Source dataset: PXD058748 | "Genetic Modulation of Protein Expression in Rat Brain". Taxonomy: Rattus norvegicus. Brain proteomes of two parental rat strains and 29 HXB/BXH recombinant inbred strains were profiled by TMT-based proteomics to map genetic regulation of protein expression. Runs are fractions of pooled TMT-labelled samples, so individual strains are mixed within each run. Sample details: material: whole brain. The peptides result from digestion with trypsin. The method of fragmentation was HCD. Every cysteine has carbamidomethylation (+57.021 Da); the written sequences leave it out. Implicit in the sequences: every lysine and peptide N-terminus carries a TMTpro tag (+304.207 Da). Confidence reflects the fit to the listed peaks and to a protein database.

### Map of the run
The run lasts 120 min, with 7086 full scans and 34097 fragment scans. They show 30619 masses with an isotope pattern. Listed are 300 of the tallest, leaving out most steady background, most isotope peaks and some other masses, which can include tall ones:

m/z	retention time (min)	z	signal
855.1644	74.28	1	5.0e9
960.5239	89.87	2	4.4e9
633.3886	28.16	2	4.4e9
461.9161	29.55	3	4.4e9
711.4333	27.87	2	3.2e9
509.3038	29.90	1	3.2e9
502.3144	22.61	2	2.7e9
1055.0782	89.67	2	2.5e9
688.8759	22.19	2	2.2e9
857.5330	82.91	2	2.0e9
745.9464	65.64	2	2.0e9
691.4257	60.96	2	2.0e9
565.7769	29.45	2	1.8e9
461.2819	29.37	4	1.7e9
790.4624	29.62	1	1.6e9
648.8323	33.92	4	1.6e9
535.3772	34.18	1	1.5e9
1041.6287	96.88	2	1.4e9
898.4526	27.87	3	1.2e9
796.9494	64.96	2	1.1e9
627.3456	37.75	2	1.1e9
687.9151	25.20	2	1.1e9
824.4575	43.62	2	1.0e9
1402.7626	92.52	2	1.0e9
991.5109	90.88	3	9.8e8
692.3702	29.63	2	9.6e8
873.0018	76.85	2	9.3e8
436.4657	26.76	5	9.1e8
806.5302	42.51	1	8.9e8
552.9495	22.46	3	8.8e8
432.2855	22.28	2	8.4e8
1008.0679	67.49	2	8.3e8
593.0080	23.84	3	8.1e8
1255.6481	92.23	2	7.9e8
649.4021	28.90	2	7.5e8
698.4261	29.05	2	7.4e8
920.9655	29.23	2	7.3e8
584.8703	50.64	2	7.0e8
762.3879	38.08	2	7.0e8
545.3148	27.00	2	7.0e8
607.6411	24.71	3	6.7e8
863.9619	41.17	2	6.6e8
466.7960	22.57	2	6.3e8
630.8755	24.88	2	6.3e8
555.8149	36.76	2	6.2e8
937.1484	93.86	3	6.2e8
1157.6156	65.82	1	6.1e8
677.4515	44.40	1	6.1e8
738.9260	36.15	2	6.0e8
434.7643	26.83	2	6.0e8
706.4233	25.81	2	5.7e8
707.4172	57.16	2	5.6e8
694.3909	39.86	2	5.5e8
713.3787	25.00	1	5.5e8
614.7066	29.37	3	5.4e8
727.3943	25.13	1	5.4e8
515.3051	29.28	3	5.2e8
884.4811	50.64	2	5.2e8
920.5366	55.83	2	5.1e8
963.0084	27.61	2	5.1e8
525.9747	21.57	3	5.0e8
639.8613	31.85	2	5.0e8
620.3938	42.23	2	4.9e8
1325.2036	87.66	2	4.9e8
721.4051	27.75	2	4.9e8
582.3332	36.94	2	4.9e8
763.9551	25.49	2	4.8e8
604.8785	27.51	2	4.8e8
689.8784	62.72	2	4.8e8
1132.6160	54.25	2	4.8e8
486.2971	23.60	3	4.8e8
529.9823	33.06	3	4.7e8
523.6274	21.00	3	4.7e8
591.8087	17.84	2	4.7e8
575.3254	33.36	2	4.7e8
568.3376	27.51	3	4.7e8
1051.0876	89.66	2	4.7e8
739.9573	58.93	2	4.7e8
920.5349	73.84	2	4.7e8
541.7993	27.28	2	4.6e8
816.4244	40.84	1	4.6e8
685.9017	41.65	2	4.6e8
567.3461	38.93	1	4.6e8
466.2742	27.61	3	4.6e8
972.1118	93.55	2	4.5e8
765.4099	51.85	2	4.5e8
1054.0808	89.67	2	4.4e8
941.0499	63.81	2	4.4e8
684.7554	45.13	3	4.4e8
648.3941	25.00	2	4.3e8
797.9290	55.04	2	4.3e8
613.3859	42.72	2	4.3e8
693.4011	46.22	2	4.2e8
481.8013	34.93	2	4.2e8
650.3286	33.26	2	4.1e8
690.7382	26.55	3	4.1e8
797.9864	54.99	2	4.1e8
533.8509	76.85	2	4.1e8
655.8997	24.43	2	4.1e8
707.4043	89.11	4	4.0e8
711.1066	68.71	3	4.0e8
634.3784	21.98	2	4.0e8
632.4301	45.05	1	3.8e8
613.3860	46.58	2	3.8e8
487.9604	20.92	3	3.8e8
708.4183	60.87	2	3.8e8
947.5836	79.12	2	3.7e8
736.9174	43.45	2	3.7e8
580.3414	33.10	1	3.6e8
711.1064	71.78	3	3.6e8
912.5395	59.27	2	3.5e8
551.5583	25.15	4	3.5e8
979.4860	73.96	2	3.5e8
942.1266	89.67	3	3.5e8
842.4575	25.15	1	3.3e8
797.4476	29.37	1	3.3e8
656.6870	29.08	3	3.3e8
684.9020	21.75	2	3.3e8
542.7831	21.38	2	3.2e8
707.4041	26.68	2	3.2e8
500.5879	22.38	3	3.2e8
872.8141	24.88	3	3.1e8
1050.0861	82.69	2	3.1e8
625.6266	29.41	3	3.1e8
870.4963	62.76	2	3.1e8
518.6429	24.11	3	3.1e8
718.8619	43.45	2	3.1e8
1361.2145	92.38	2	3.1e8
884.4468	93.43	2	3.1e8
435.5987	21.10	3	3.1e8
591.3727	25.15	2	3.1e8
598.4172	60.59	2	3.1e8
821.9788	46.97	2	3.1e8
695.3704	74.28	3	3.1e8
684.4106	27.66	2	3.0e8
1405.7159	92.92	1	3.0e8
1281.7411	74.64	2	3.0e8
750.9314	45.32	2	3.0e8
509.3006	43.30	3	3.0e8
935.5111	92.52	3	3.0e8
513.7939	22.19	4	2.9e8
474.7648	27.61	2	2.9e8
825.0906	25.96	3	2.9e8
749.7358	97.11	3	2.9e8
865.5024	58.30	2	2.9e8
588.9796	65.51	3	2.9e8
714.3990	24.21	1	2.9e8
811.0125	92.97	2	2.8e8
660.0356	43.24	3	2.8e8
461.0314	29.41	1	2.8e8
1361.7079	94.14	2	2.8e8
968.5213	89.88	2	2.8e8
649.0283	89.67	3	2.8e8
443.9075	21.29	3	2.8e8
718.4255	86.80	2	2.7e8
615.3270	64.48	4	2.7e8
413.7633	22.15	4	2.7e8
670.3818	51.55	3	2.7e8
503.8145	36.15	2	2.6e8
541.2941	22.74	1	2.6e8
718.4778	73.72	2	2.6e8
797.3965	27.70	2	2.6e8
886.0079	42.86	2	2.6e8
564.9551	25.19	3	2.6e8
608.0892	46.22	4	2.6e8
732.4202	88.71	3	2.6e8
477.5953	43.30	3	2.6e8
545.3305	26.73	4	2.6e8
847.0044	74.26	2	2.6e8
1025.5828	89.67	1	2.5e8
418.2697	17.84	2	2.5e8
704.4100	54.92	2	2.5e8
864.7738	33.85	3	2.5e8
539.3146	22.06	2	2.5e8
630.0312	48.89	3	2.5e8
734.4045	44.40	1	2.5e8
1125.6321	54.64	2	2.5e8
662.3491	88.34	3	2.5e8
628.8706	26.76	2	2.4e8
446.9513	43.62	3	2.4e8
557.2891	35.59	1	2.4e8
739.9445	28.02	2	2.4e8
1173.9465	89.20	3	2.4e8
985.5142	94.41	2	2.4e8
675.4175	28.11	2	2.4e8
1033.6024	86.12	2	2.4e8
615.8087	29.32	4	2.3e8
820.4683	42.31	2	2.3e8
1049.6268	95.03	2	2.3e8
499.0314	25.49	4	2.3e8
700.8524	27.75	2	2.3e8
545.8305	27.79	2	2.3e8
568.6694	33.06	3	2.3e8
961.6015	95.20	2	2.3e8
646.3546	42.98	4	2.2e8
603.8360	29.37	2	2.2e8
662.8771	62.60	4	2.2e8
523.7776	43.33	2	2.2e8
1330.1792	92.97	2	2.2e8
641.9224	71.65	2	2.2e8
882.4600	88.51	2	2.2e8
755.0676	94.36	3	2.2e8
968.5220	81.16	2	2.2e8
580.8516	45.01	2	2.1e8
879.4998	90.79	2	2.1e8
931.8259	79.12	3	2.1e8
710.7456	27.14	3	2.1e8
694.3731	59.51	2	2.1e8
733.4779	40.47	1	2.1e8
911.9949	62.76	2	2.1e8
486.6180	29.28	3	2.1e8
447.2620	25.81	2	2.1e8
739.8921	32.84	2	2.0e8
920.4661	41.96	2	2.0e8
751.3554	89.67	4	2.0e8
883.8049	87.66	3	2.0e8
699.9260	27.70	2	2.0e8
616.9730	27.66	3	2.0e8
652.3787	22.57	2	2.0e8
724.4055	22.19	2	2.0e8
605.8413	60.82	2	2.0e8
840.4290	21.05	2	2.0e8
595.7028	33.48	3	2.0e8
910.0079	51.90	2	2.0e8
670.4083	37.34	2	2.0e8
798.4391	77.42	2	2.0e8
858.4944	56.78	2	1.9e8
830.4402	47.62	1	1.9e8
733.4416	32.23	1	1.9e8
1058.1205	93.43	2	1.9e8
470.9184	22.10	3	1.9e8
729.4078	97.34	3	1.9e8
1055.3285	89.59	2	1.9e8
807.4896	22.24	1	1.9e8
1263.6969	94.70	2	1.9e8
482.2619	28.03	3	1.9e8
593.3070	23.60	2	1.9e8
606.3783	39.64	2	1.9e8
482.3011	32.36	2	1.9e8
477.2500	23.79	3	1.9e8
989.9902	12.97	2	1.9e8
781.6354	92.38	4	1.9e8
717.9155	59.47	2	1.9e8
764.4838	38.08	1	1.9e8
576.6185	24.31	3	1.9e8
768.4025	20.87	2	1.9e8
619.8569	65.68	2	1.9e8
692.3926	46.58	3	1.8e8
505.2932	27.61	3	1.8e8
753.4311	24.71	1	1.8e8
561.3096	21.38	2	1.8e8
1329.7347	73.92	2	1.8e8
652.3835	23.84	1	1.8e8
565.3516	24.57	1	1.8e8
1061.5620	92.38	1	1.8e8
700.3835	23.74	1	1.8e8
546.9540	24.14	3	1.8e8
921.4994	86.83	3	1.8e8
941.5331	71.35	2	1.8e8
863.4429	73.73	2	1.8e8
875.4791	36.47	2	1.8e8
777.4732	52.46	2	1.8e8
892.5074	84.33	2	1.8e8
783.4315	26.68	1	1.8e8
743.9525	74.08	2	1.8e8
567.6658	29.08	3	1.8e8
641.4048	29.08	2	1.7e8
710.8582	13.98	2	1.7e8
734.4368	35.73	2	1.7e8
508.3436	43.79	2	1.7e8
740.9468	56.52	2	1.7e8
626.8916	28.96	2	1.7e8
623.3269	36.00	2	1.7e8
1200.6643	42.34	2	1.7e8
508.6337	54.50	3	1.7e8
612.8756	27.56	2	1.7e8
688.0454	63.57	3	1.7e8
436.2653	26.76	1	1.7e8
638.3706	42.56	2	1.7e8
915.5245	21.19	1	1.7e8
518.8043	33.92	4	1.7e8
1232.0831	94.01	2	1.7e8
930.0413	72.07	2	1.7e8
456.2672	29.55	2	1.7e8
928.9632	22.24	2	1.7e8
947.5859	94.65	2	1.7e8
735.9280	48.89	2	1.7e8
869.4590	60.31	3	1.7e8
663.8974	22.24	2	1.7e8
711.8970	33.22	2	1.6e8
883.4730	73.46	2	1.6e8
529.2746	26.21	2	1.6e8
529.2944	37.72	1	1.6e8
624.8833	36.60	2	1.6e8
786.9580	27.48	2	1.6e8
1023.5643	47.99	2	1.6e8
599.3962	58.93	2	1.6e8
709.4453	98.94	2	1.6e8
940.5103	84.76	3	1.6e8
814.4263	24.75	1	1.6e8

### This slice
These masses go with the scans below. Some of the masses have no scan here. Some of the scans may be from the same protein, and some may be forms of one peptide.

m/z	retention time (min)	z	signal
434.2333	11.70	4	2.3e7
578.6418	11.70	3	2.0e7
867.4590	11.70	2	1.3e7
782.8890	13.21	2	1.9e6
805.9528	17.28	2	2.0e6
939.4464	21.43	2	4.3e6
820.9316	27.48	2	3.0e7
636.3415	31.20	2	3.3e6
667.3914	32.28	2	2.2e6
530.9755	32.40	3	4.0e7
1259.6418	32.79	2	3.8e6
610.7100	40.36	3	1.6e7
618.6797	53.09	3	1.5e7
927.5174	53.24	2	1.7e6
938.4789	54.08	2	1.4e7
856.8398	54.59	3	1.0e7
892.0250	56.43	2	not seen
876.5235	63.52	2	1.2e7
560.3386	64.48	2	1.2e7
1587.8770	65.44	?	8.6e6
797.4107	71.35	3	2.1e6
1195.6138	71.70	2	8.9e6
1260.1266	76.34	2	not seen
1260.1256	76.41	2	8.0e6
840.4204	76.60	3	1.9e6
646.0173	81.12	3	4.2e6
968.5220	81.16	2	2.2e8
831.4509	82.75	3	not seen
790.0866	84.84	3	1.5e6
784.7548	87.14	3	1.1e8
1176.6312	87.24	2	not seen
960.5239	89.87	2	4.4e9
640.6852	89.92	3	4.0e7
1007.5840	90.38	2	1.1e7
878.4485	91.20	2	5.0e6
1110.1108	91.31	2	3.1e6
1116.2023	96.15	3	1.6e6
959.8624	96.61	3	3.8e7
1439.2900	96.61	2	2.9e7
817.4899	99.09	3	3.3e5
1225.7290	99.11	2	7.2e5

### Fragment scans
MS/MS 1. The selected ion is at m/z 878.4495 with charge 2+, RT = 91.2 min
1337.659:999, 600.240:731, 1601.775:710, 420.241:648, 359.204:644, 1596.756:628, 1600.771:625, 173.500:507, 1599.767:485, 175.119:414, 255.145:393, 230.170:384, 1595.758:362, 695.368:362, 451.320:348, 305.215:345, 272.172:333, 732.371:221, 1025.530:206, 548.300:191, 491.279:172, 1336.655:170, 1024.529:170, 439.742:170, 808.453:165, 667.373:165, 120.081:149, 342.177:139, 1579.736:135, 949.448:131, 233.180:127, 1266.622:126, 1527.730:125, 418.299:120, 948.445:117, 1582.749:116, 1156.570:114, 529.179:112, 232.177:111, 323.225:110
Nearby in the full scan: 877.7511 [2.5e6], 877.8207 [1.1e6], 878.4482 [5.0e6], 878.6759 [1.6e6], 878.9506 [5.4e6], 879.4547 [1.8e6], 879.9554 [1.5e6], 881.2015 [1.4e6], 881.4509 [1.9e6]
Rank 1: DAGFISEMLESPR
Probability: 99%
Alternatives: none
Explained peaks: y1 (175.119), y2 (272.172), y3 (359.204), y6 (732.371), y8 (948.445), y12 (1336.655), b1 (420.241), b2 (491.279), b3 (548.300), b4 (695.368), b5 (808.453), b7 (1024.529), y2-NH3 (255.145), y3-NH3 (342.177), a4 (667.373), immonium F (120.081), cleaved tag (305.215), y8+i (949.448), b7+i (1025.530)

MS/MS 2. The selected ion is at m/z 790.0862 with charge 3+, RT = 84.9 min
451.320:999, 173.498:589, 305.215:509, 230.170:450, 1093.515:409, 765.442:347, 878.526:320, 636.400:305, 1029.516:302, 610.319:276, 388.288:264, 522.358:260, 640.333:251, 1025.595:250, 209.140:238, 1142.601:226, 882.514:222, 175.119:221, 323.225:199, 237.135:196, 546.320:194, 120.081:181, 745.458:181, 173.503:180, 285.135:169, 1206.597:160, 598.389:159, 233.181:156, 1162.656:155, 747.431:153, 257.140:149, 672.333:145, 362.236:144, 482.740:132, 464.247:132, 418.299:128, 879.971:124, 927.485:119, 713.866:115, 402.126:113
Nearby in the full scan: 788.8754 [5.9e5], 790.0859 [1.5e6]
Rank 1: GM[Oxidation]TPGEAEIHFLENAK
Probability: 99%
Alternatives: none
Explained peaks: y1 (451.320), y2 (522.358), y3 (636.400), y4 (765.442), y5 (878.526), y6 (1025.595), y7 (1162.656), y13(2+) (879.971), b1 (362.236), b3 (610.319), b8 (1093.515), b9 (1206.597), b10(2+) (672.333), y4-H2O (747.431), b3-CH4SO (546.320), b8-CH4SO (1029.516), b9-CH4SO (1142.601), internal HF-CO (257.140), internal HF (285.135), immonium F (120.081), cleaved tag (305.215)

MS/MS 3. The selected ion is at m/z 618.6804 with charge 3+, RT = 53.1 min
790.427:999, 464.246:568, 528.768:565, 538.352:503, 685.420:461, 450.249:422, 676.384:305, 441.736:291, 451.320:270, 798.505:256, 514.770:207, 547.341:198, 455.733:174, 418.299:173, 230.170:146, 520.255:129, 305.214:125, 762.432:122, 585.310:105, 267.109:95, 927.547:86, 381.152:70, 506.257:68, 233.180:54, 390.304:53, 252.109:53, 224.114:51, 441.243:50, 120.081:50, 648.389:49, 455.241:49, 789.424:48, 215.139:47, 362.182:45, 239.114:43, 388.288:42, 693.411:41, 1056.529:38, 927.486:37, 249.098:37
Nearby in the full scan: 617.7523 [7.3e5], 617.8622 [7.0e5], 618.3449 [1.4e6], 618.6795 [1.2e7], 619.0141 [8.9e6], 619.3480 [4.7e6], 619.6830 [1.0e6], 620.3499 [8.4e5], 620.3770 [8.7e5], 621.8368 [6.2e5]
Rank 1: LEENHELFSK
Probability: 99%
Alternatives: none
Explained peaks: y1 (451.320), y2 (538.352), y3 (685.420), y4 (798.505), y5 (927.547), b1 (418.299), b2 (547.341), b3 (676.384), b4 (790.427), b5 (927.486), b5(2+) (464.246), b6 (1056.529), b6(2+) (528.768), b7(2+) (585.310), b5-H2O(2+) (455.241), b5-NH3(2+) (455.733), b6-NH3(2+) (520.255), a1 (390.304), a3 (648.389), a4 (762.432), internal NH-CO (224.114), internal HE-CO (239.114), internal HE-H2O (249.098), internal NH (252.109), internal HE (267.109), internal ENH (381.152), immonium F (120.081), cleaved tag (305.214)

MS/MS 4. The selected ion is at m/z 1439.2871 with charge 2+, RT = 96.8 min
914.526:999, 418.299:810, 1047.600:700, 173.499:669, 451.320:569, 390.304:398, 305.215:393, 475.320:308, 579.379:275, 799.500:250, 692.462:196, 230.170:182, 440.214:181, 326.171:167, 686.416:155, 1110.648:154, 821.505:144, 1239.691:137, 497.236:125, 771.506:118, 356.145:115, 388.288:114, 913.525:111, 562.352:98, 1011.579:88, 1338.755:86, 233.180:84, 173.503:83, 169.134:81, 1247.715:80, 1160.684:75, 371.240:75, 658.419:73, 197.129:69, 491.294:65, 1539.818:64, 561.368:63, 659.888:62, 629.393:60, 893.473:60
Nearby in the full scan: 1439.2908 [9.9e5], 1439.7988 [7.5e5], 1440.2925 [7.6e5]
Rank 1: LGPGGLDPVEVYESLPEELQK
Probability: 99%
Alternatives: none
Explained peaks: y1 (451.320), y2 (579.379), y3 (692.462), y4 (821.505), y6 (1047.600), y7 (1160.684), y8 (1247.715), y10 (1539.818), b1 (418.299), b2 (475.320), b4 (629.393), b5 (686.416), b6 (799.500), b7 (914.526), b8 (1011.579), b9 (1110.648), b10 (1239.691), b11 (1338.755), y2-H2O (561.368), y2-NH3 (562.352), a1 (390.304), a5 (658.419), a6 (771.506), internal PV-CO (169.134), internal PV (197.129), internal LDP (326.171), internal PEE (356.145), internal PGGLD (440.214), cleaved tag (305.215)

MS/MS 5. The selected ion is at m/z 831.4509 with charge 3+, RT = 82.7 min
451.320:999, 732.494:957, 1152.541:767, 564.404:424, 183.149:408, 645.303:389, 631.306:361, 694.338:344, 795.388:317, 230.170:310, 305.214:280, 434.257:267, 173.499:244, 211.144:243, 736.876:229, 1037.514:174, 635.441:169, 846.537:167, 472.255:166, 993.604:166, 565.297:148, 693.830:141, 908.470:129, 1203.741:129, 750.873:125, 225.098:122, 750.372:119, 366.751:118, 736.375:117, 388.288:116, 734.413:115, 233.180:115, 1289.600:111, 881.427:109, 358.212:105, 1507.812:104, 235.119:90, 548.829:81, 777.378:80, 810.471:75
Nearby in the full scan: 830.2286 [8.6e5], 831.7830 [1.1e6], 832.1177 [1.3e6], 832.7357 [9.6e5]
Rank 1: EMETLEDHPIFNPAIK
Probability: 99%
Alternatives: none
Explained peaks: y1 (451.320), y2 (564.404), y3 (635.441), y4 (732.494), y4(2+) (366.751), y5 (846.537), y6 (993.604), y8 (1203.741), b1 (434.257), b2 (565.297), b3 (694.338), b4 (795.388), b5 (908.470), b6 (1037.514), b7 (1152.541), b8 (1289.600), b8(2+) (645.303), b9(2+) (693.830), b10(2+) (750.372), b4-H2O (777.378), internal PI-CO (183.149), internal PI (211.144), internal HP (235.119), internal PIF (358.212), internal PIFN (472.255), cleaved tag (305.214), b10(2+)+i (750.873)

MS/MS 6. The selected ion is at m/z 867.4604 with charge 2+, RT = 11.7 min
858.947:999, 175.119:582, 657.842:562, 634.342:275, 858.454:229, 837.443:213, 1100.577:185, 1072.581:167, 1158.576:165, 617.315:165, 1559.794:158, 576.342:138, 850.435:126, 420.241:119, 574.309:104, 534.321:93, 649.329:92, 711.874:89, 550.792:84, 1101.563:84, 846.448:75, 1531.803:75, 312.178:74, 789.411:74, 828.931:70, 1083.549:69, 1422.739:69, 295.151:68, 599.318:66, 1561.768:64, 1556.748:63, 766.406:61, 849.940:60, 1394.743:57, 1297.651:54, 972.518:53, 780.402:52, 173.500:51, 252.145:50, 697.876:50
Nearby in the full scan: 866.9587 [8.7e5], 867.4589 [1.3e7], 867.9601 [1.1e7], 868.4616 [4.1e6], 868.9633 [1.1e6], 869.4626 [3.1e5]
Rank 1: DRGPGGQQPPQHR
Probability: 99%
Alternatives: none
Explained peaks: y1 (175.119), y2 (312.178), y5 (634.342), y10 (1101.563), y11 (1158.576), y12(2+) (657.842), b1 (420.241), b2 (576.342), b7 (972.518), b8 (1100.577), b8(2+) (550.792), b9(2+) (599.318), b11 (1422.739), b11(2+) (711.874), b12 (1559.794), b12(2+) (780.402), y2-NH3 (295.151), y5-NH3 (617.315), y12-NH3 (1297.651), y12-NH3(2+) (649.329), b8-NH3 (1083.549), a8 (1072.581), a11 (1394.743), a12 (1531.803), parent-H2O(2+) (858.454), parent-NH3(2+) (858.947)

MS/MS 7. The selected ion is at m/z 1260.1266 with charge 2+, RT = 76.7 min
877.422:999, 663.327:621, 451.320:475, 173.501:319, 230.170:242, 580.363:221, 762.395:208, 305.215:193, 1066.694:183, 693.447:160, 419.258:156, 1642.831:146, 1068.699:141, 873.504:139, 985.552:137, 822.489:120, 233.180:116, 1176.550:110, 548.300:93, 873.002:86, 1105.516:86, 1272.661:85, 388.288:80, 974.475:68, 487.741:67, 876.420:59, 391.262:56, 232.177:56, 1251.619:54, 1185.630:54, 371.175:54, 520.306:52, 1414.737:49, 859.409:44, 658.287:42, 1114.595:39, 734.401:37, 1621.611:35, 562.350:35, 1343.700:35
Rank 1: NEDVDPMAASAEYELEK
Probability: 99%
Alternatives: none
Explained peaks: y1 (451.320), y2 (580.363), y3 (693.447), y4 (822.489), y5 (985.552), y6 (1114.595), y7 (1185.630), y8 (1272.661), y9 (1343.700), y10 (1414.737), y12 (1642.831), b1 (419.258), b2 (548.300), b3 (663.327), b4 (762.395), b5 (877.422), b6 (974.475), b7 (1105.516), b8 (1176.550), y2-H2O (562.350), b5-H2O (859.409), a1 (391.262), a2 (520.306), a4 (734.401), parent-NH3(2+) (1251.619), internal PMAA (371.175), cleaved tag (305.215)

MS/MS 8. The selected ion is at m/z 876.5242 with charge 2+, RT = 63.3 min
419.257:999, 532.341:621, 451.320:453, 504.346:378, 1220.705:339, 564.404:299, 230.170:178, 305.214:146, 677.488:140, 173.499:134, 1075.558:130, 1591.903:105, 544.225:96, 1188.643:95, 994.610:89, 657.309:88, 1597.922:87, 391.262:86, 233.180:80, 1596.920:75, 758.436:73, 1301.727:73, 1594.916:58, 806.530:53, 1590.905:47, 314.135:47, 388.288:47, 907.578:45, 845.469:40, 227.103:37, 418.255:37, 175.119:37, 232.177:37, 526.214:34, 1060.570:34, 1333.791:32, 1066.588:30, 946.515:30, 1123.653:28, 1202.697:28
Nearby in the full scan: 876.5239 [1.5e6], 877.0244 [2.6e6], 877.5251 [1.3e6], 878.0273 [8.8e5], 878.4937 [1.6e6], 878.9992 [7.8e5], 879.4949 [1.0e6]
Rank 1: NIPESTEILK
Probability: 99%
Alternatives: none
Explained peaks: y1 (451.320), y2 (564.404), y3 (677.488), y4 (806.530), y5 (907.578), y6 (994.610), y7 (1123.653), y8 (1220.705), y9 (1333.791), b1 (419.257), b2 (532.341), b4 (758.436), b5 (845.469), b6 (946.515), b7 (1075.558), b8 (1188.643), b9 (1301.727), y8-H2O (1202.697), a1 (391.262), a2 (504.346), internal PE (227.103), internal PES (314.135), internal PESTE (544.225), internal PESTEI (657.309), cleaved tag (305.214)

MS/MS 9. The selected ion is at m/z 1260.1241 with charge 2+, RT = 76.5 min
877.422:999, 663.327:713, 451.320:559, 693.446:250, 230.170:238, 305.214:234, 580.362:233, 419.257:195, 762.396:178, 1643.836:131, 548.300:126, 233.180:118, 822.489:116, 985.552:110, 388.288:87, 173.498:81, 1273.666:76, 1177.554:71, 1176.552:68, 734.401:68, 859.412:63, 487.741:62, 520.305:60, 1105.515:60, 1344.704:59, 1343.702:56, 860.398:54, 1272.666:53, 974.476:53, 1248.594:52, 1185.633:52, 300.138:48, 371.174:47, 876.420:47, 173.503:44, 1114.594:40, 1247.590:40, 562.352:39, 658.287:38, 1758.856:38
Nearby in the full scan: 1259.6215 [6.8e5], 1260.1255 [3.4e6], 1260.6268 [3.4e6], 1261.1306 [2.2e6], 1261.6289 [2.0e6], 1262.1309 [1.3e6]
Same precursor as scan 7 and at about the same time. Shared peaks include scan 7's y2, y3, y4, y5, y6, y7, y8 and y9.
Rank 1: NEDVDPMAASAEYELEK
Probability: 99%
Alternatives: none
Explained peaks: y1 (451.320), y2 (580.362), y3 (693.446), y4 (822.489), y5 (985.552), y6 (1114.594), y7 (1185.633), y8 (1272.666), y9 (1343.702), b1 (419.257), b2 (548.300), b3 (663.327), b4 (762.396), b5 (877.422), b6 (974.476), b7 (1105.515), b8 (1176.552), b9 (1247.590), y2-H2O (562.352), b5-H2O (859.412), b5-NH3 (860.398), a2 (520.305), a4 (734.401), internal PMA (300.138), internal PMAA (371.174), cleaved tag (305.214), b8+i (1177.554), b9+i (1248.594), y8+i (1273.666), y9+i (1344.704)

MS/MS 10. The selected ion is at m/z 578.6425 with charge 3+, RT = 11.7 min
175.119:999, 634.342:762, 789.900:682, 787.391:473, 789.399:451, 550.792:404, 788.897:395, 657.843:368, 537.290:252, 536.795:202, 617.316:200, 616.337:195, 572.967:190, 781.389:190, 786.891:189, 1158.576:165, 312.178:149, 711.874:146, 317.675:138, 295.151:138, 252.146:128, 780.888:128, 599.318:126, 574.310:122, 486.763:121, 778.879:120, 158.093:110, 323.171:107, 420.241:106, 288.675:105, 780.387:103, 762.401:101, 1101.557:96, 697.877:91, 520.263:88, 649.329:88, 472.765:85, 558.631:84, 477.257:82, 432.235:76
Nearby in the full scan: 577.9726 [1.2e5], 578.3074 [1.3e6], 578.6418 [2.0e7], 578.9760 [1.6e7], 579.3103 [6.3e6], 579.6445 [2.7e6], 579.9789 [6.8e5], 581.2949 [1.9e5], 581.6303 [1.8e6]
The same neutral mass as scan 6, at another charge and at about the same time. Shared peaks include scan 6's b9(2+), b11(2+), y1, y2, y5, y10, y11 and y12(2+).
Rank 1: DRGPGGQQPPQHR
Probability: 99%
Alternatives: none
Explained peaks: y1 (175.119), y2 (312.178), y4 (537.290), y5 (634.342), y5(2+) (317.675), y6 (762.401), y10 (1101.557), y11 (1158.576), y12(2+) (657.843), b1 (420.241), b2(2+) (288.675), b7(2+) (486.763), b8(2+) (550.792), b9(2+) (599.318), b11(2+) (711.874), y1-NH3 (158.093), y2-NH3 (295.151), y4-NH3 (520.263), y5-NH3 (617.316), y12-NH3(2+) (649.329), b3-NH3 (616.337), parent-NH3(3+) (572.967), internal QPP (323.171)

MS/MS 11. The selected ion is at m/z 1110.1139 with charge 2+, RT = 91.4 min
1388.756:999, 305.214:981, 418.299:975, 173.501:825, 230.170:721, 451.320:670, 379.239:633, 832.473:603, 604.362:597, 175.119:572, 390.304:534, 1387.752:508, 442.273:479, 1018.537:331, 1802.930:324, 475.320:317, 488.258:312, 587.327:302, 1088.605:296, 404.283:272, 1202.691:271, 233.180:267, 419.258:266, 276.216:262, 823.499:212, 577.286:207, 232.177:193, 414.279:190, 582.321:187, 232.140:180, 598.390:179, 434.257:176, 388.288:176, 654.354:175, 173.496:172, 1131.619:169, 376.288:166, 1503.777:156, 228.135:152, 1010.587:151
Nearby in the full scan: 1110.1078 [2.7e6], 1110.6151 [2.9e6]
Rank 1: LGELDGEITSTLVVQQGR
Probability: 99%
Alternatives: none
Explained peaks: y1 (175.119), y2 (232.140), y4 (488.258), y5 (587.327), y10 (1088.605), y13 (1387.752), b1 (418.299), b2 (475.320), b3 (604.362), b5 (832.473), b7 (1018.537), b8 (1131.619), a1 (390.304), cleaved tag (305.214)

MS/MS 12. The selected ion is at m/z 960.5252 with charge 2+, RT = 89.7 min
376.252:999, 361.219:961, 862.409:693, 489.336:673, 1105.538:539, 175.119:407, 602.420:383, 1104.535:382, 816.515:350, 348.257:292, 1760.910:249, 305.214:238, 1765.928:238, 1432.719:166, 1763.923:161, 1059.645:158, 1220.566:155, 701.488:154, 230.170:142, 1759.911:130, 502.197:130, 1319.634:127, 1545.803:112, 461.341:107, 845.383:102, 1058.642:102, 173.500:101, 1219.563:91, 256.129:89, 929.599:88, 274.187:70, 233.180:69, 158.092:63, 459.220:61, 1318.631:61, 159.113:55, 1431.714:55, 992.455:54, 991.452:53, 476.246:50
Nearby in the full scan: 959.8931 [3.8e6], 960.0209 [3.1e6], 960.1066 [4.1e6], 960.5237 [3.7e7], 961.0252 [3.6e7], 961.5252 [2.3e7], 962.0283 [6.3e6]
Rank 1: AILVDLEPGTMDSVR
Probability: 99%
Alternatives: none
Explained peaks: y1 (175.119), y2 (274.187), y3 (361.219), y4 (476.246), y8 (862.409), y9 (991.452), y10 (1104.535), y11 (1219.563), y12 (1318.631), y13 (1431.714), b1 (376.252), b2 (489.336), b3 (602.420), b4 (701.488), b5 (816.515), b6 (929.599), b7 (1058.642), y1-NH3 (158.092), y4-NH3 (459.220), y8-NH3 (845.383), a1 (348.257), a2 (461.341), internal PGT (256.129), internal PGTMD (502.197), cleaved tag (305.214), y9+i (992.455)

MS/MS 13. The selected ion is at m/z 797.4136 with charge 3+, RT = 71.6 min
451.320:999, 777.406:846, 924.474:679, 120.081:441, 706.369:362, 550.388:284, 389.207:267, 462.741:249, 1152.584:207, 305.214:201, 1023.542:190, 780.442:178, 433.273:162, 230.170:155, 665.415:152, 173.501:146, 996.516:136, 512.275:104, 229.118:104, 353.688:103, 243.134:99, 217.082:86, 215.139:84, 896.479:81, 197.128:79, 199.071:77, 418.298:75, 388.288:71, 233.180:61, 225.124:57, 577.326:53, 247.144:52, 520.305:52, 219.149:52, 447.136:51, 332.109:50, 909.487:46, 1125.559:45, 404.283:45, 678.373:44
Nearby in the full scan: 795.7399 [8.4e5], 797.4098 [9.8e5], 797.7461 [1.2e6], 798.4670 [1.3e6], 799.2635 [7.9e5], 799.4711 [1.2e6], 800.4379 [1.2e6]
Rank 1: QSGEAFVELESEDDVK
Probability: 99%
Alternatives: none
Explained peaks: y1 (451.320), y2 (550.388), y3 (665.415), y4 (780.442), y5 (909.487), y6 (996.516), y7 (1125.559), b1 (433.273), b2 (520.305), b3 (577.326), b4 (706.369), b5 (777.406), b6 (924.474), b7 (1023.542), b8 (1152.584), a4 (678.373), a6 (896.479), internal ES-H2O (199.071), internal EL-CO (215.139), internal ES (217.082), internal FV-CO (219.149), internal EL-H2O (225.124), internal VE (229.118), internal EL (243.134), internal FV (247.144), internal SED (332.109), internal SEDD (447.136), immonium F (120.081), cleaved tag (305.214)

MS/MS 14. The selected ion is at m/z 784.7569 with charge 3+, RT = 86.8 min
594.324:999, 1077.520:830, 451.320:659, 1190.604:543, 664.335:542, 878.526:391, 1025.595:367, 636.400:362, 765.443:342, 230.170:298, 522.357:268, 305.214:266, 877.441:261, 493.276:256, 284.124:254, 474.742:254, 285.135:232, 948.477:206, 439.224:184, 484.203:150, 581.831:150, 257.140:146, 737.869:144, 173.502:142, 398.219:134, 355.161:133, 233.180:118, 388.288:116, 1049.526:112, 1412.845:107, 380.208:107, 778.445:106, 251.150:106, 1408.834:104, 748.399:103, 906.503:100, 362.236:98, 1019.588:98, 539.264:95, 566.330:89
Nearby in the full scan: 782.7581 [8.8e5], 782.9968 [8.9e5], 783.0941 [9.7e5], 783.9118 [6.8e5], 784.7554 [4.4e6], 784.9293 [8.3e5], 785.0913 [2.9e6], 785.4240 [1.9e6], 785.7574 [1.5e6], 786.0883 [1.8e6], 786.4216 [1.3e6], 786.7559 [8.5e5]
Against scan 2, the neutral mass is about 15.99 Da lighter. Recurring here: that scan's b1, y1, y2, y3, y4, y5 and y6. Moved by the same mass, divided by the ion's charge: scan 2's b3 to 594.324, b8 to 1077.520, b9 to 1190.604, b10(2+) to 664.335.
Rank 1: GMTPGEAEIHFLENAK
Probability: 99%
Alternatives: none
Explained peaks: y1 (451.320), y2 (522.357), y3 (636.400), y4 (765.443), y5 (878.526), y6 (1025.595), y7(2+) (581.831), b1 (362.236), b2 (493.276), b3 (594.324), b5 (748.399), b6 (877.441), b7 (948.477), b8 (1077.520), b9 (1190.604), b10(2+) (664.335), b11(2+) (737.869), a3 (566.330), a8 (1049.526), internal IH (251.150), internal HF-CO (257.140), internal PGE (284.124), internal HF (285.135), internal PGEA (355.161), internal IHF (398.219), internal PGEAE (484.203), cleaved tag (305.214)

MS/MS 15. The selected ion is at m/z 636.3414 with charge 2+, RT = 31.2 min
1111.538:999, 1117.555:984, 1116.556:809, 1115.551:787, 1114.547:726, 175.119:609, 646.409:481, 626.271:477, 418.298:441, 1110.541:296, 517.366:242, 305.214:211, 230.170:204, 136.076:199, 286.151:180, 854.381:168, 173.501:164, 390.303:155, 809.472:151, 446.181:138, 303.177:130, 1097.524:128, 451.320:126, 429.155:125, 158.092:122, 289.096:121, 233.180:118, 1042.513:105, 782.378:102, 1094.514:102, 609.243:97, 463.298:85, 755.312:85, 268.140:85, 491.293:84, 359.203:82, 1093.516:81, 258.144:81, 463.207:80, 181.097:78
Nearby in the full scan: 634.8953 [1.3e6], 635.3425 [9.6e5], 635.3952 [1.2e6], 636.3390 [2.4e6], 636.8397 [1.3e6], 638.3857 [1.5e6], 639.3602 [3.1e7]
Rank 1: LVEYCQR
Probability: 99%
Alternatives: none
Explained peaks: y1 (175.119), y2 (303.177), y3 (463.207), y4 (626.271), y5 (755.312), y6 (854.381), b1 (418.298), b2 (517.366), b3 (646.409), b4 (809.472), y1-NH3 (158.092), y2-NH3 (286.151), y3-NH3 (446.181), y4-NH3 (609.243), a1 (390.303), immonium Y (136.076), cleaved tag (305.214)

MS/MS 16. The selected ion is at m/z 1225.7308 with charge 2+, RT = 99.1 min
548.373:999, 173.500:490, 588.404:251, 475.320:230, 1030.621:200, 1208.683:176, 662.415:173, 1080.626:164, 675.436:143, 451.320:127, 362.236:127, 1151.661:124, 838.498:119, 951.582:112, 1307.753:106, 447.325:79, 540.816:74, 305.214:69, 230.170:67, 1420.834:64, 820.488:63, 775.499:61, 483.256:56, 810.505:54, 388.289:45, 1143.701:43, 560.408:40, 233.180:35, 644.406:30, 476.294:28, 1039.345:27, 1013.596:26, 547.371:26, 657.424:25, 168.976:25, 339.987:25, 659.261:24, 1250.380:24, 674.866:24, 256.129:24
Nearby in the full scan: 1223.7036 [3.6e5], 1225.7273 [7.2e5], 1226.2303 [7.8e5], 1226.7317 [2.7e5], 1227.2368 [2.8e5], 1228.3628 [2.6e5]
Rank 1: GLISYLEAGVLPSALNPK
Probability: 99%
Alternatives: none
Explained peaks: y1 (451.320), y2 (548.373), y3 (662.415), y4 (775.499), y7 (1030.621), y8 (1143.701), b1 (362.236), b2 (475.320), b3 (588.404), b4 (675.436), b5 (838.498), b6 (951.582), b7 (1080.626), b8 (1151.661), b9 (1208.683), b10 (1307.753), b11 (1420.834), y3-H2O (644.406), y7-NH3 (1013.596), b4-H2O (657.424), b5-H2O (820.488), a2 (447.325), a3 (560.408), a5 (810.505), internal PSA (256.129), internal PSALN (483.256), cleaved tag (305.214)

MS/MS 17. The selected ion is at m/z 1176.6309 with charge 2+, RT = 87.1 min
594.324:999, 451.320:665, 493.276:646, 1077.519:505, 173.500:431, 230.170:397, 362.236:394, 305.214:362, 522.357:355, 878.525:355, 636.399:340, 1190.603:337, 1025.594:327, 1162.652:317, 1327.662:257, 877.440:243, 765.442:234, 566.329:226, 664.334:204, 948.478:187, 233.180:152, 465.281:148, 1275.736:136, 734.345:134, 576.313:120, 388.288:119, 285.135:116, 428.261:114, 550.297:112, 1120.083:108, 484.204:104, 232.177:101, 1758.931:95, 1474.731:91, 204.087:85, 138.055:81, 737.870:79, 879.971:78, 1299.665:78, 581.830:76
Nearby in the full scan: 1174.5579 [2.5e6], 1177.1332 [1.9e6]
Same neutral mass as scan 14, at another charge and at about the same time. Shared peaks include scan 14's b10(2+), b11(2+), y1, y2, y3, y4, y5 and y6.
Rank 1: GMTPGEAEIHFLENAK
Probability: 99%
Alternatives: none
Explained peaks: y1 (451.320), y2 (522.357), y3 (636.399), y4 (765.442), y5 (878.525), y6 (1025.594), y7 (1162.652), y8 (1275.736), y13 (1758.931), y13(2+) (879.971), b1 (362.236), b2 (493.276), b3 (594.324), b6 (877.440), b7 (948.478), b8 (1077.519), b9 (1190.603), b10 (1327.662), b10(2+) (664.334), b11 (1474.731), b11(2+) (737.870), b3-H2O (576.313), a2 (465.281), a3 (566.329), a10 (1299.665), internal HF (285.135), internal PGEAE (484.204), cleaved tag (305.214)

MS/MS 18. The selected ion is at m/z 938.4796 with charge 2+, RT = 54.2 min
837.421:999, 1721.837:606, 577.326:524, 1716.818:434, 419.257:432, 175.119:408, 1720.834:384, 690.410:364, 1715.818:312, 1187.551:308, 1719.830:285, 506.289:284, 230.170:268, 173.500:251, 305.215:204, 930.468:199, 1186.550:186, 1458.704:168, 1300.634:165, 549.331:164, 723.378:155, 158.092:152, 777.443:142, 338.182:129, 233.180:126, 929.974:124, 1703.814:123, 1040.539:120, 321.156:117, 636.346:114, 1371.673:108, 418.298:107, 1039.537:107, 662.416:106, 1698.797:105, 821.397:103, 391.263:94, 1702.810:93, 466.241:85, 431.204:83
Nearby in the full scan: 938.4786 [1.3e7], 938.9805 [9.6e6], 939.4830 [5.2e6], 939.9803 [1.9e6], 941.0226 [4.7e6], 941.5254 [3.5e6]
Rank 1: NSAISFDNSGIQYR
Probability: 99%
Alternatives: none
Explained peaks: y1 (175.119), y2 (338.182), y3 (466.241), y5 (636.346), y6 (723.378), y7 (837.421), y10 (1186.550), b1 (419.257), b2 (506.289), b3 (577.326), b4 (690.410), b5 (777.443), b7 (1039.537), y1-NH3 (158.092), y2-NH3 (321.156), a1 (391.263), a3 (549.331), a4 (662.416), parent-NH3(2+) (929.974), cleaved tag (305.215), parent-NH3(2+)+i (930.468), b7+i (1040.539)

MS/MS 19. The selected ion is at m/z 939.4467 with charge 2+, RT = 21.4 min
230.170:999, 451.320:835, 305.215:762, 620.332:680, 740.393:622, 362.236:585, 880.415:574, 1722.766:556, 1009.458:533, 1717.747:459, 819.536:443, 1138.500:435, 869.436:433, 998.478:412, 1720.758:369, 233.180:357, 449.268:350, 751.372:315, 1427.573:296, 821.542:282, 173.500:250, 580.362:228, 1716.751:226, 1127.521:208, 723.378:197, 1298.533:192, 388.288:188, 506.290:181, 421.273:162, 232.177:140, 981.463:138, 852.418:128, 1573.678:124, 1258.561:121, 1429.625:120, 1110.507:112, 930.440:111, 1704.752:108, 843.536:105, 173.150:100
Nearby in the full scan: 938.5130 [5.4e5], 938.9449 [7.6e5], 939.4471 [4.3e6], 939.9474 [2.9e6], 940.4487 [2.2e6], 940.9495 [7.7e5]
Rank 1: GSGNMEEECEK
Probability: 99%
Alternatives: none
Explained peaks: y1 (451.320), y2 (580.362), y3 (740.393), y4 (869.436), y5 (998.478), y6 (1127.521), y7 (1258.561), y9 (1429.625), b1 (362.236), b2 (449.268), b3 (506.290), b4 (620.332), b5 (751.372), b6 (880.415), b7 (1009.458), b8 (1138.500), b9 (1298.533), b10 (1427.573), a2 (421.273), a5 (723.378), a6 (852.418), a7 (981.463), a8 (1110.507), parent-H2O(2+) (930.440), cleaved tag (305.215)

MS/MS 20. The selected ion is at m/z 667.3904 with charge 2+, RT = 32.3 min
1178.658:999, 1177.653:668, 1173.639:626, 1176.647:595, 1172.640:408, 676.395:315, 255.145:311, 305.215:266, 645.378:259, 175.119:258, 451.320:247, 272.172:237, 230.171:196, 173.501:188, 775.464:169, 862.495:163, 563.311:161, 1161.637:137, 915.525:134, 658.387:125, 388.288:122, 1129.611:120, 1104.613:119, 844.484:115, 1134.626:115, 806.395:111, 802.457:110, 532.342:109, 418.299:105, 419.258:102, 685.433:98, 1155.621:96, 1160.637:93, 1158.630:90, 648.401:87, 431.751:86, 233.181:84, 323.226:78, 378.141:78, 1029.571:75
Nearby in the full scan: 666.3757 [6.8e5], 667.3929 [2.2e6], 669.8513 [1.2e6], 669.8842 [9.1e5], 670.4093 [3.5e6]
Rank 1: NSGLVSVTPR
Probability: 99%
Alternatives: none
Explained peaks: y1 (175.119), y2 (272.172), y6 (658.387), y9 (915.525), b1 (419.258), b3 (563.311), b4 (676.395), b5 (775.464), b6 (862.495), y2-NH3 (255.145), b6-H2O (844.484), a4 (648.401), cleaved tag (305.215)

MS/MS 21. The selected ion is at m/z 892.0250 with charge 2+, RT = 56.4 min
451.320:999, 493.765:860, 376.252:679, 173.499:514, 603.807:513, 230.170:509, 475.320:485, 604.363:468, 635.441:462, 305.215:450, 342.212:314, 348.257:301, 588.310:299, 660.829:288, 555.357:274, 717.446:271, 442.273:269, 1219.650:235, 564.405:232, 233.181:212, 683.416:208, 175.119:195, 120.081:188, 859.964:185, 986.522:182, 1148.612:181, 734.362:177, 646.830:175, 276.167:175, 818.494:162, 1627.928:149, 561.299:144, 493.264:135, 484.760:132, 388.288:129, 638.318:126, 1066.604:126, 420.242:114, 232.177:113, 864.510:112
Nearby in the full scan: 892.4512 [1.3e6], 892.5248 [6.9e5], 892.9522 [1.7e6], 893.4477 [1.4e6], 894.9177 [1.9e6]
Rank 1: AVELTTNDAIK
Probability: 99%
Alternatives: none
Explained peaks: y1 (451.320), y2 (564.405), y3 (635.441), y5 (864.510), y7 (1066.604), b1 (376.252), b2 (475.320), b3 (604.363), b4 (717.446), b5 (818.494), b8 (1148.612), b9 (1219.650), a1 (348.257), cleaved tag (305.215)

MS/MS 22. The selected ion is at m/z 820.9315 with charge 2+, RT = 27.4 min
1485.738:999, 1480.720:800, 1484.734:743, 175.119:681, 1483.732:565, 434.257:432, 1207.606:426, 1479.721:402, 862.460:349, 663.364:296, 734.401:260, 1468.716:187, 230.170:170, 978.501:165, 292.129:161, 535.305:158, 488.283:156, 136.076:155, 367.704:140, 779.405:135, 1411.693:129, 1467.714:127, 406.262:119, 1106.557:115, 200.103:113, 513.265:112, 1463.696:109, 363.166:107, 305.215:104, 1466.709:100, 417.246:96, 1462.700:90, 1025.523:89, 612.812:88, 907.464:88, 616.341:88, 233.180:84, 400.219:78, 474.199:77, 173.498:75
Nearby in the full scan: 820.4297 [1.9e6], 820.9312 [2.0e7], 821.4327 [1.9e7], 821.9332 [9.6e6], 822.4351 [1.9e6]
Rank 1: ETQAQYQALER
Probability: 99%
Alternatives: none
Explained peaks: y1 (175.119), y3 (417.246), y4 (488.283), y5 (616.341), y6 (779.405), y7 (907.464), y8 (978.501), y9 (1106.557), y10 (1207.606), b1 (434.257), b2 (535.305), b3 (663.364), b4 (734.401), b5 (862.460), b6 (1025.523), y3-NH3 (400.219), a1 (406.262), internal QA (200.103), internal QY (292.129), internal AQY (363.166), immonium Y (136.076), cleaved tag (305.215)

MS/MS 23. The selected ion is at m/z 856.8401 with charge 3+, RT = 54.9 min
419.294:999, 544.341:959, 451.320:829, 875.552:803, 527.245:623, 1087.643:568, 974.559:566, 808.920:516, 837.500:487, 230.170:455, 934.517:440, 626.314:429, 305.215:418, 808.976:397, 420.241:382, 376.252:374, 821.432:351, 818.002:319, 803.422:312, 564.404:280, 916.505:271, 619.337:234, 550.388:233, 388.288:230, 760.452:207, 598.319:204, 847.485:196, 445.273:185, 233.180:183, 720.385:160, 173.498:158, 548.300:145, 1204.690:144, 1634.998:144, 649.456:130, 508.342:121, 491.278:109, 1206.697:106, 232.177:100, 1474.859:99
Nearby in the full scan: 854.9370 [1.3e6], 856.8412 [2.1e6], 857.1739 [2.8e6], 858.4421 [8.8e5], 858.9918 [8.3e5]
Rank 1: DAGATTIPETKPEVVK
Probability: 99%
Alternatives: none
Explained peaks: y1 (451.320), y2 (550.388), y3 (649.456), y5 (875.552), y9 (1634.998), y9(2+) (818.002), b1 (420.241), b2 (491.278), b3 (548.300), b4 (619.337), b5 (720.385), b6 (821.432), b7 (934.517), b11(2+) (847.485), b6-H2O (803.422), b7-H2O (916.505), internal PETK (760.452), cleaved tag (305.215)

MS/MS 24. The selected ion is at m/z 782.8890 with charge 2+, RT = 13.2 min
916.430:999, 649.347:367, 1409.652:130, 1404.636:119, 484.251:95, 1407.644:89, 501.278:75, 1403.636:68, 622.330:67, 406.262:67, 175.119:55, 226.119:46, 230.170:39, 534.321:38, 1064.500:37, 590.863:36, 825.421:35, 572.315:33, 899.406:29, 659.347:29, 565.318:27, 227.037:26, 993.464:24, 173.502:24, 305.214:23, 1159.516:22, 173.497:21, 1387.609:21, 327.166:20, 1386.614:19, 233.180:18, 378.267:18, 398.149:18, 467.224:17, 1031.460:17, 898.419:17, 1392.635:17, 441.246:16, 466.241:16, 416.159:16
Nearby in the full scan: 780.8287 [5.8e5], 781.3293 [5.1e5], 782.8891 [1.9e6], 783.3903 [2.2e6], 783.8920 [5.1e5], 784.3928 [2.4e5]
Rank 1: TQDPCSAPQTR
Probability: 99%
Alternatives: none
Explained peaks: y1 (175.119), y4 (501.278), y5 (572.315), y6 (659.347), y8 (916.430), y9 (1031.460), y10 (1159.516), b1 (406.262), b2 (534.321), b3 (649.347), b6 (993.464), b7 (1064.500), y4-NH3 (484.251), y8-H2O (898.419), y8-NH3 (899.406), a1 (378.267), internal PQ (226.119), internal PQT (327.166), internal PCSA (416.159), cleaved tag (305.214)

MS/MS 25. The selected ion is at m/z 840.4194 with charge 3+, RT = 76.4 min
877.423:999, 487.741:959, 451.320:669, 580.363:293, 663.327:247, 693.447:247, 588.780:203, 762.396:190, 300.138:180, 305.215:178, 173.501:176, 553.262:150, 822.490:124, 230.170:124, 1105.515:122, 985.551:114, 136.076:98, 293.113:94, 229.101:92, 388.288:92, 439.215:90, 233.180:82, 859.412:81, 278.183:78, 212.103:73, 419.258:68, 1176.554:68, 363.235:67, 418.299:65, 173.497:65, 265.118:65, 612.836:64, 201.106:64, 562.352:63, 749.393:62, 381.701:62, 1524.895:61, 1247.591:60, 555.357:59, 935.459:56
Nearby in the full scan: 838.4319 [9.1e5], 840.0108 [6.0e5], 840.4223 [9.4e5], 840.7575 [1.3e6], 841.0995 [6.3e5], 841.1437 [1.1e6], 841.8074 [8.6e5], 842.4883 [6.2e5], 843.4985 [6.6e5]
Same neutral mass as scan 7, at another charge and at about the same time. Shared peaks include that scan's b5, b7, b8, y1, y2, y3, y4 and y5.
Rank 1: NEDVDPMAASAEYELEK
Probability: 99%
Alternatives: none
Explained peaks: y1 (451.320), y2 (580.363), y3 (693.447), y4 (822.490), y5 (985.551), b1 (419.258), b3 (663.327), b4 (762.396), b5 (877.423), b7 (1105.515), b8 (1176.554), b9 (1247.591), y2-H2O (562.352), b5-H2O (859.412), internal PM-CO (201.106), internal PM (229.101), internal EY-CO (265.118), internal EY (293.113), internal PMA (300.138), immonium Y (136.076), cleaved tag (305.215)

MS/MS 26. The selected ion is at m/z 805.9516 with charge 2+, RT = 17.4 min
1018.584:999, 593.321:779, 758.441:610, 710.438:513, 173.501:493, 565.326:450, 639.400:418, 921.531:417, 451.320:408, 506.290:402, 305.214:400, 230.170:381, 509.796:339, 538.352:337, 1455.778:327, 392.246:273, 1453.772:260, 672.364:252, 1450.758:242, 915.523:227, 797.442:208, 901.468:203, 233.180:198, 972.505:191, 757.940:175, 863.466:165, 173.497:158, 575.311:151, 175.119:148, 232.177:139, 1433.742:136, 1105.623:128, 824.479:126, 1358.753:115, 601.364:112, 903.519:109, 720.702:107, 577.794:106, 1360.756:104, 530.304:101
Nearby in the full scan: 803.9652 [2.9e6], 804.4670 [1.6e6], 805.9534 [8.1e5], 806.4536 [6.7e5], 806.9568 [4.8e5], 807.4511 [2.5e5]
Rank 1: SNSPPNATSK
Probability: 99%
Alternatives: none
Explained peaks: y1 (451.320), y2 (538.352), y3 (639.400), y4 (710.438), y5 (824.479), y6 (921.531), y7 (1018.584), y7(2+) (509.796), y8 (1105.623), b1 (392.246), b2 (506.290), b3 (593.321), b6 (901.468), b7 (972.505), y6-H2O (903.519), b3-H2O (575.311), b4-H2O (672.364), a3 (565.326), parent-NH3(2+) (797.442), cleaved tag (305.214)

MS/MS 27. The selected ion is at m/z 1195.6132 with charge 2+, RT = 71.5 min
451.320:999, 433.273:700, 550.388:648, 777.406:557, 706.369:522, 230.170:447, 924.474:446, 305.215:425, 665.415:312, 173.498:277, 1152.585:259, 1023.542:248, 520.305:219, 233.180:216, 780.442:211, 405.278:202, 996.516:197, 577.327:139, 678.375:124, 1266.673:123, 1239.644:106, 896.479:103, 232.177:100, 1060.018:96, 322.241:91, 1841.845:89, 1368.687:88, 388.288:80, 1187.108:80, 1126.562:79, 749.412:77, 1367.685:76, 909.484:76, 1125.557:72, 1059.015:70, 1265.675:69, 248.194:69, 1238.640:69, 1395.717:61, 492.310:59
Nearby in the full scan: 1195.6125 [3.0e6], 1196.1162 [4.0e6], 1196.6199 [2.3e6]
Same neutral mass as scan 13, in a different charge state and at about the same time. Recurring here: that scan's b8, y1, y2, y3, y4, y5, y6 and y7.
Rank 1: QSGEAFVELESEDDVK
Probability: 99%
Alternatives: none
Explained peaks: y1 (451.320), y2 (550.388), y3 (665.415), y4 (780.442), y5 (909.484), y6 (996.516), y7 (1125.557), y8 (1238.640), y9 (1367.685), b1 (433.273), b2 (520.305), b3 (577.327), b4 (706.369), b5 (777.406), b6 (924.474), b7 (1023.542), b8 (1152.585), b9 (1265.675), a1 (405.278), a2 (492.310), a4 (678.375), a5 (749.412), a6 (896.479), parent-NH3(2+) (1187.108), cleaved tag (305.215), y7+i (1126.562), y9+i (1368.687)

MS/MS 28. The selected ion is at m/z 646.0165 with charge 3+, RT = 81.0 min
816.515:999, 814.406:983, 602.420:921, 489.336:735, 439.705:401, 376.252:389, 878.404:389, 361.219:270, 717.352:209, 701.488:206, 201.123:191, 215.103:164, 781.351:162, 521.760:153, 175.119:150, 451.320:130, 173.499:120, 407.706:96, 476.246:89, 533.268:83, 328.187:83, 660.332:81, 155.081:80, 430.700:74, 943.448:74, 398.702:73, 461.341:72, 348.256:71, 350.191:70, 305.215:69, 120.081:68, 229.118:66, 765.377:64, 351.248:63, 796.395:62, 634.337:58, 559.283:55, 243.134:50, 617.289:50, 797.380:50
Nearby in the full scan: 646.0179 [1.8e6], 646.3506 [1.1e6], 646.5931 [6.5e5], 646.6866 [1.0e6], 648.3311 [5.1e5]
Compared with scan 12, this peptide measures about 15.99 Da heavier. Recurring here: scan 12's b1, b2, b3, b4, b5, y1, y3 and y4. Shifted by that mass: that scan's y8 to 878.404.
Rank 1: AILVDLEPGTM[Oxidation]DSVR
Probability: 99%
Alternatives: none
Explained peaks: y1 (175.119), y3 (361.219), y4 (476.246), y7 (781.351), y8 (878.404), y8(2+) (439.705), b1 (376.252), b2 (489.336), b3 (602.420), b4 (701.488), b5 (816.515), y5-CH4SO (559.283), y6-CH4SO (660.332), y7-CH4SO (717.352), y8-CH4SO (814.406), y8-CH4SO(2+) (407.706), y8-H2O(2+) (430.700), y9-CH4SO (943.448), a1 (348.256), a2 (461.341), internal PG (155.081), internal DL-CO (201.123), internal VD (215.103), internal DL (229.118), internal LE (243.134), internal LVD (328.187), cleaved tag (305.215)

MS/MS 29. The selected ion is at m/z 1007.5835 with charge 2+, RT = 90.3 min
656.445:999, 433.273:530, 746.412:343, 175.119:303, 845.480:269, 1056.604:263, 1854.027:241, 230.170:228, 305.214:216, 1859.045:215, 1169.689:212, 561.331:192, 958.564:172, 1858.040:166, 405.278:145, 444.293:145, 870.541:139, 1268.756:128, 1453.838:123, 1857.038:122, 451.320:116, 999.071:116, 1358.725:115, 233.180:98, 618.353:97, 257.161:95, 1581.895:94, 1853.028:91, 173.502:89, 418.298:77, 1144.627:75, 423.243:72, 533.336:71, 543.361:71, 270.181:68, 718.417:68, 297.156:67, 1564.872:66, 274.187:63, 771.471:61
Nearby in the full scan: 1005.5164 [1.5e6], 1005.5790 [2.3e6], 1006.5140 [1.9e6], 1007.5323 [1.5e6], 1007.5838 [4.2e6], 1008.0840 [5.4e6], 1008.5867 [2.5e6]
Rank 1: QQGQVLGEVDLVGIVR
Probability: 99%
Alternatives: none
Explained peaks: y1 (175.119), y2 (274.187), y4 (444.293), y5 (543.361), y6 (656.445), y7 (771.471), y8 (870.541), y10 (1056.604), y11 (1169.689), y12 (1268.756), y14 (1453.838), y15 (1581.895), b1 (433.273), b2 (561.331), b3 (618.353), b4 (746.412), b5 (845.480), b6 (958.564), b8 (1144.627), b10 (1358.725), y2-NH3 (257.161), y14-H2O(2+) (718.417), y15-NH3 (1564.872), a1 (405.278), a2 (533.336), parent-NH3(2+) (999.071), internal VLG (270.181), cleaved tag (305.214)

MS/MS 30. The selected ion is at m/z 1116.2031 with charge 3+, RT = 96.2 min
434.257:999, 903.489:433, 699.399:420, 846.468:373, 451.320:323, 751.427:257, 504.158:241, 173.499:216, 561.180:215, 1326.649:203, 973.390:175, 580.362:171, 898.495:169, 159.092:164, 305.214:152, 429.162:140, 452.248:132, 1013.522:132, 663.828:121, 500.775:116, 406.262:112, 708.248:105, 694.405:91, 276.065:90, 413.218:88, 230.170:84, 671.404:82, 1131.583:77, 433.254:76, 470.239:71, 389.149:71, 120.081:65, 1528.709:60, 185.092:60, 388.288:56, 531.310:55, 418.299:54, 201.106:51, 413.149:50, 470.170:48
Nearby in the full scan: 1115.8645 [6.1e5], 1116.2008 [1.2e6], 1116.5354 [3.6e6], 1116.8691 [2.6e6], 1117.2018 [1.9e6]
Rank 1: EPPAFGPMCDLLWSDPSEDFGNEK
Probability: 99%
Alternatives: none
Explained peaks: y1 (451.320), y2 (580.362), y3 (694.405), y4 (751.427), y5 (898.495), y6 (1013.522), y9 (1326.649), y9(2+) (663.828), y11 (1528.709), b1 (434.257), b2 (531.310), b4 (699.399), b5 (846.468), b6 (903.489), b8 (1131.583), a1 (406.262), a4 (671.404), internal PS (185.092), internal CD (276.065), internal CDL (389.149), internal PPAF (413.218), internal DPSE (429.162), internal PPAFG (470.239), internal PMCD (504.158), immonium F (120.081), immonium W (159.092), cleaved tag (305.214)

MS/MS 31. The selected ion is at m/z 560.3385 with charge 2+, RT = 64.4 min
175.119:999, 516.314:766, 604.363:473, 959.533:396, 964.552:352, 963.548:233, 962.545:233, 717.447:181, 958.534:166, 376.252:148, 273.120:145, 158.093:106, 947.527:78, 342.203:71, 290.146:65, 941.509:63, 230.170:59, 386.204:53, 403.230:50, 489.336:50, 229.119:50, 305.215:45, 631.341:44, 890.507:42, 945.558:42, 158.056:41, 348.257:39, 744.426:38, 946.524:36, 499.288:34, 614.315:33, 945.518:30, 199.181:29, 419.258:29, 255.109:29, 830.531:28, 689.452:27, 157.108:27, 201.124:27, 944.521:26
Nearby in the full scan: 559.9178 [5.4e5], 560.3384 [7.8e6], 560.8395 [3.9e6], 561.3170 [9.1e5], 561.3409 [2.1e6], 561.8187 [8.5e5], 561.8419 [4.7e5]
Rank 1: ALDLLDR
Probability: 80%
Alternatives: AIDILDR, probability 10%
These differ only by I and L, which have the same mass.
Explained peaks (top candidate): y1 (175.119), y2 (290.146), y3 (403.230), y4 (516.314), y5 (631.341), y6 (744.426), b1 (376.252), b2 (489.336), b3 (604.363), b4 (717.447), b5 (830.531), b6 (945.558), y1-H2O (157.108), y1-NH3 (158.093), y2-NH3 (273.120), y3-NH3 (386.204), y4-NH3 (499.288), y5-NH3 (614.315), a1 (348.257), a4 (689.452), internal LD-CO (201.124), internal LD (229.119), internal LDL (342.203), cleaved tag (305.215)

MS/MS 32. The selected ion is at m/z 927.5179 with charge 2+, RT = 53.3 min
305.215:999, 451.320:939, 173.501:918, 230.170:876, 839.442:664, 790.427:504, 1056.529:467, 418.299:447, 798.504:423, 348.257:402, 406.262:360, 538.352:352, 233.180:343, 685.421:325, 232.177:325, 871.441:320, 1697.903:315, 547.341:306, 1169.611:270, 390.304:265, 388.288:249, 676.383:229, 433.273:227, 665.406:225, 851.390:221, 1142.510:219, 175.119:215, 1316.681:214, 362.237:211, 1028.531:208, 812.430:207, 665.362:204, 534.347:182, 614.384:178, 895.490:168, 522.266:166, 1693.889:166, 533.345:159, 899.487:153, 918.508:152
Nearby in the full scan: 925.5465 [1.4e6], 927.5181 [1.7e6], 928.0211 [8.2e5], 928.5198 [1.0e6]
The same neutral mass as scan 3, in a different charge state and at about the same time. The peaks in common include that scan's b2, b3, b4, b6, y1, y2, y3 and y4.
Rank 1: LEENHELFSK
Probability: 99%
Alternatives: none
Explained peaks: y1 (451.320), y2 (538.352), y3 (685.421), y4 (798.504), b1 (418.299), b2 (547.341), b3 (676.383), b4 (790.427), b6 (1056.529), b7 (1169.611), b8 (1316.681), a1 (390.304), a6 (1028.531), parent-H2O(2+) (918.508), cleaved tag (305.215)

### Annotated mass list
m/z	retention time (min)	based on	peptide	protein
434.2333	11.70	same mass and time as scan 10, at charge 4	DRGPGGQQPPQHR	Ppp1r9b
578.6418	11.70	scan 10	DRGPGGQQPPQHR	Ppp1r9b
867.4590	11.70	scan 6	DRGPGGQQPPQHR	Ppp1r9b
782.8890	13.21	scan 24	TQDPCSAPQTR	Utrn
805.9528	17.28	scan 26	SNSPPNATSK	Prex2
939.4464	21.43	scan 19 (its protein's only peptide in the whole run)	GSGNMEEECEK	Gfra2 (rests on one peptide)
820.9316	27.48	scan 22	ETQAQYQALER	Ppp1r9b
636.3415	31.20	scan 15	LVEYCQR	Aldh1l1
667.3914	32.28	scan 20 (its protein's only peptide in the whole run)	NSGLVSVTPR	Nup133 (rests on one peptide)
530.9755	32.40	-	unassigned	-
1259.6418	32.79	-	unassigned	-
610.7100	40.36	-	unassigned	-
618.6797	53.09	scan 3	LEENHELFSK	Add3
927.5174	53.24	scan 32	LEENHELFSK	Add3
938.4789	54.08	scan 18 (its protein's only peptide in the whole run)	NSAISFDNSGIQYR	Gabrb3 (rests on one peptide)
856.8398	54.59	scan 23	DAGATTIPETKPEVVK	Hmgn5
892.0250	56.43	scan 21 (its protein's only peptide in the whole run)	AVELTTNDAIK	Mtrr (rests on one peptide)
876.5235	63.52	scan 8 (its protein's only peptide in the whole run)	NIPESTEILK	Psmg1 (rests on one peptide)
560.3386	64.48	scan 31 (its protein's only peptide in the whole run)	ALDLLDR (I or L uncertain)	Mapk3 (or a close relative) (rests on one peptide)
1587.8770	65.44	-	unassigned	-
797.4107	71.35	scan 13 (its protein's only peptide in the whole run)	QSGEAFVELESEDDVK	Hnrnpf (rests on one peptide)
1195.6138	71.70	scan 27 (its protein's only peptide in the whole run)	QSGEAFVELESEDDVK	Hnrnpf (rests on one peptide)
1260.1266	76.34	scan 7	NEDVDPMAASAEYELEK	Ppp1r9b
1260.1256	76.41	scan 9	NEDVDPMAASAEYELEK	Ppp1r9b
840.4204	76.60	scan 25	NEDVDPMAASAEYELEK	Ppp1r9b
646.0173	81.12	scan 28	AILVDLEPGTM[Oxidation]DSVR	Tubb3 (or a close relative)
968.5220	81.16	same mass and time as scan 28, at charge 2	AILVDLEPGTM[Oxidation]DSVR	Tubb3 (or a close relative)
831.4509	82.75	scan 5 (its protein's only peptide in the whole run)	EMETLEDHPIFNPAIK	Dhx29 (rests on one peptide)
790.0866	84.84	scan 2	GM[Oxidation]TPGEAEIHFLENAK	Epb41l1
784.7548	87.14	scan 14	GMTPGEAEIHFLENAK	Epb41l1
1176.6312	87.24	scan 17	GMTPGEAEIHFLENAK	Epb41l1
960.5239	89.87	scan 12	AILVDLEPGTMDSVR	Tubb3 (or a close relative)
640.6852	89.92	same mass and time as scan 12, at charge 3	AILVDLEPGTMDSVR	Tubb3 (or a close relative)
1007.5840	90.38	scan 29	QQGQVLGEVDLVGIVR	Surf4
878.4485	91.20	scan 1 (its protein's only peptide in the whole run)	DAGFISEMLESPR	Lmtk2 (rests on one peptide)
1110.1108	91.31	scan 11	LGELDGEITSTLVVQQGR	Adam22
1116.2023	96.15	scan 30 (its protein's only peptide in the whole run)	EPPAFGPMCDLLWSDPSEDFGNEK	Ppp3cb (rests on one peptide)
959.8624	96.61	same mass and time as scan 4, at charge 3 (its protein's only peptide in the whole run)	LGPGGLDPVEVYESLPEELQK	Cdc37 (rests on one peptide)
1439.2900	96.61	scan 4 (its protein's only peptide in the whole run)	LGPGGLDPVEVYESLPEELQK	Cdc37 (rests on one peptide)
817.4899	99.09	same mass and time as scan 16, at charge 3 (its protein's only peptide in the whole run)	GLISYLEAGVLPSALNPK	Mief1 (rests on one peptide)
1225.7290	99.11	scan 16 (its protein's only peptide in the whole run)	GLISYLEAGVLPSALNPK	Mief1 (rests on one peptide)

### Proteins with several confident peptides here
- Scans 6, 7, 9, 10, 22 and 25: 3 peptides of Neurabin-2 (Ppp1r9b, O35274). These scans cover residues 269-281, 471-487 and 743-753 of its 817 residues.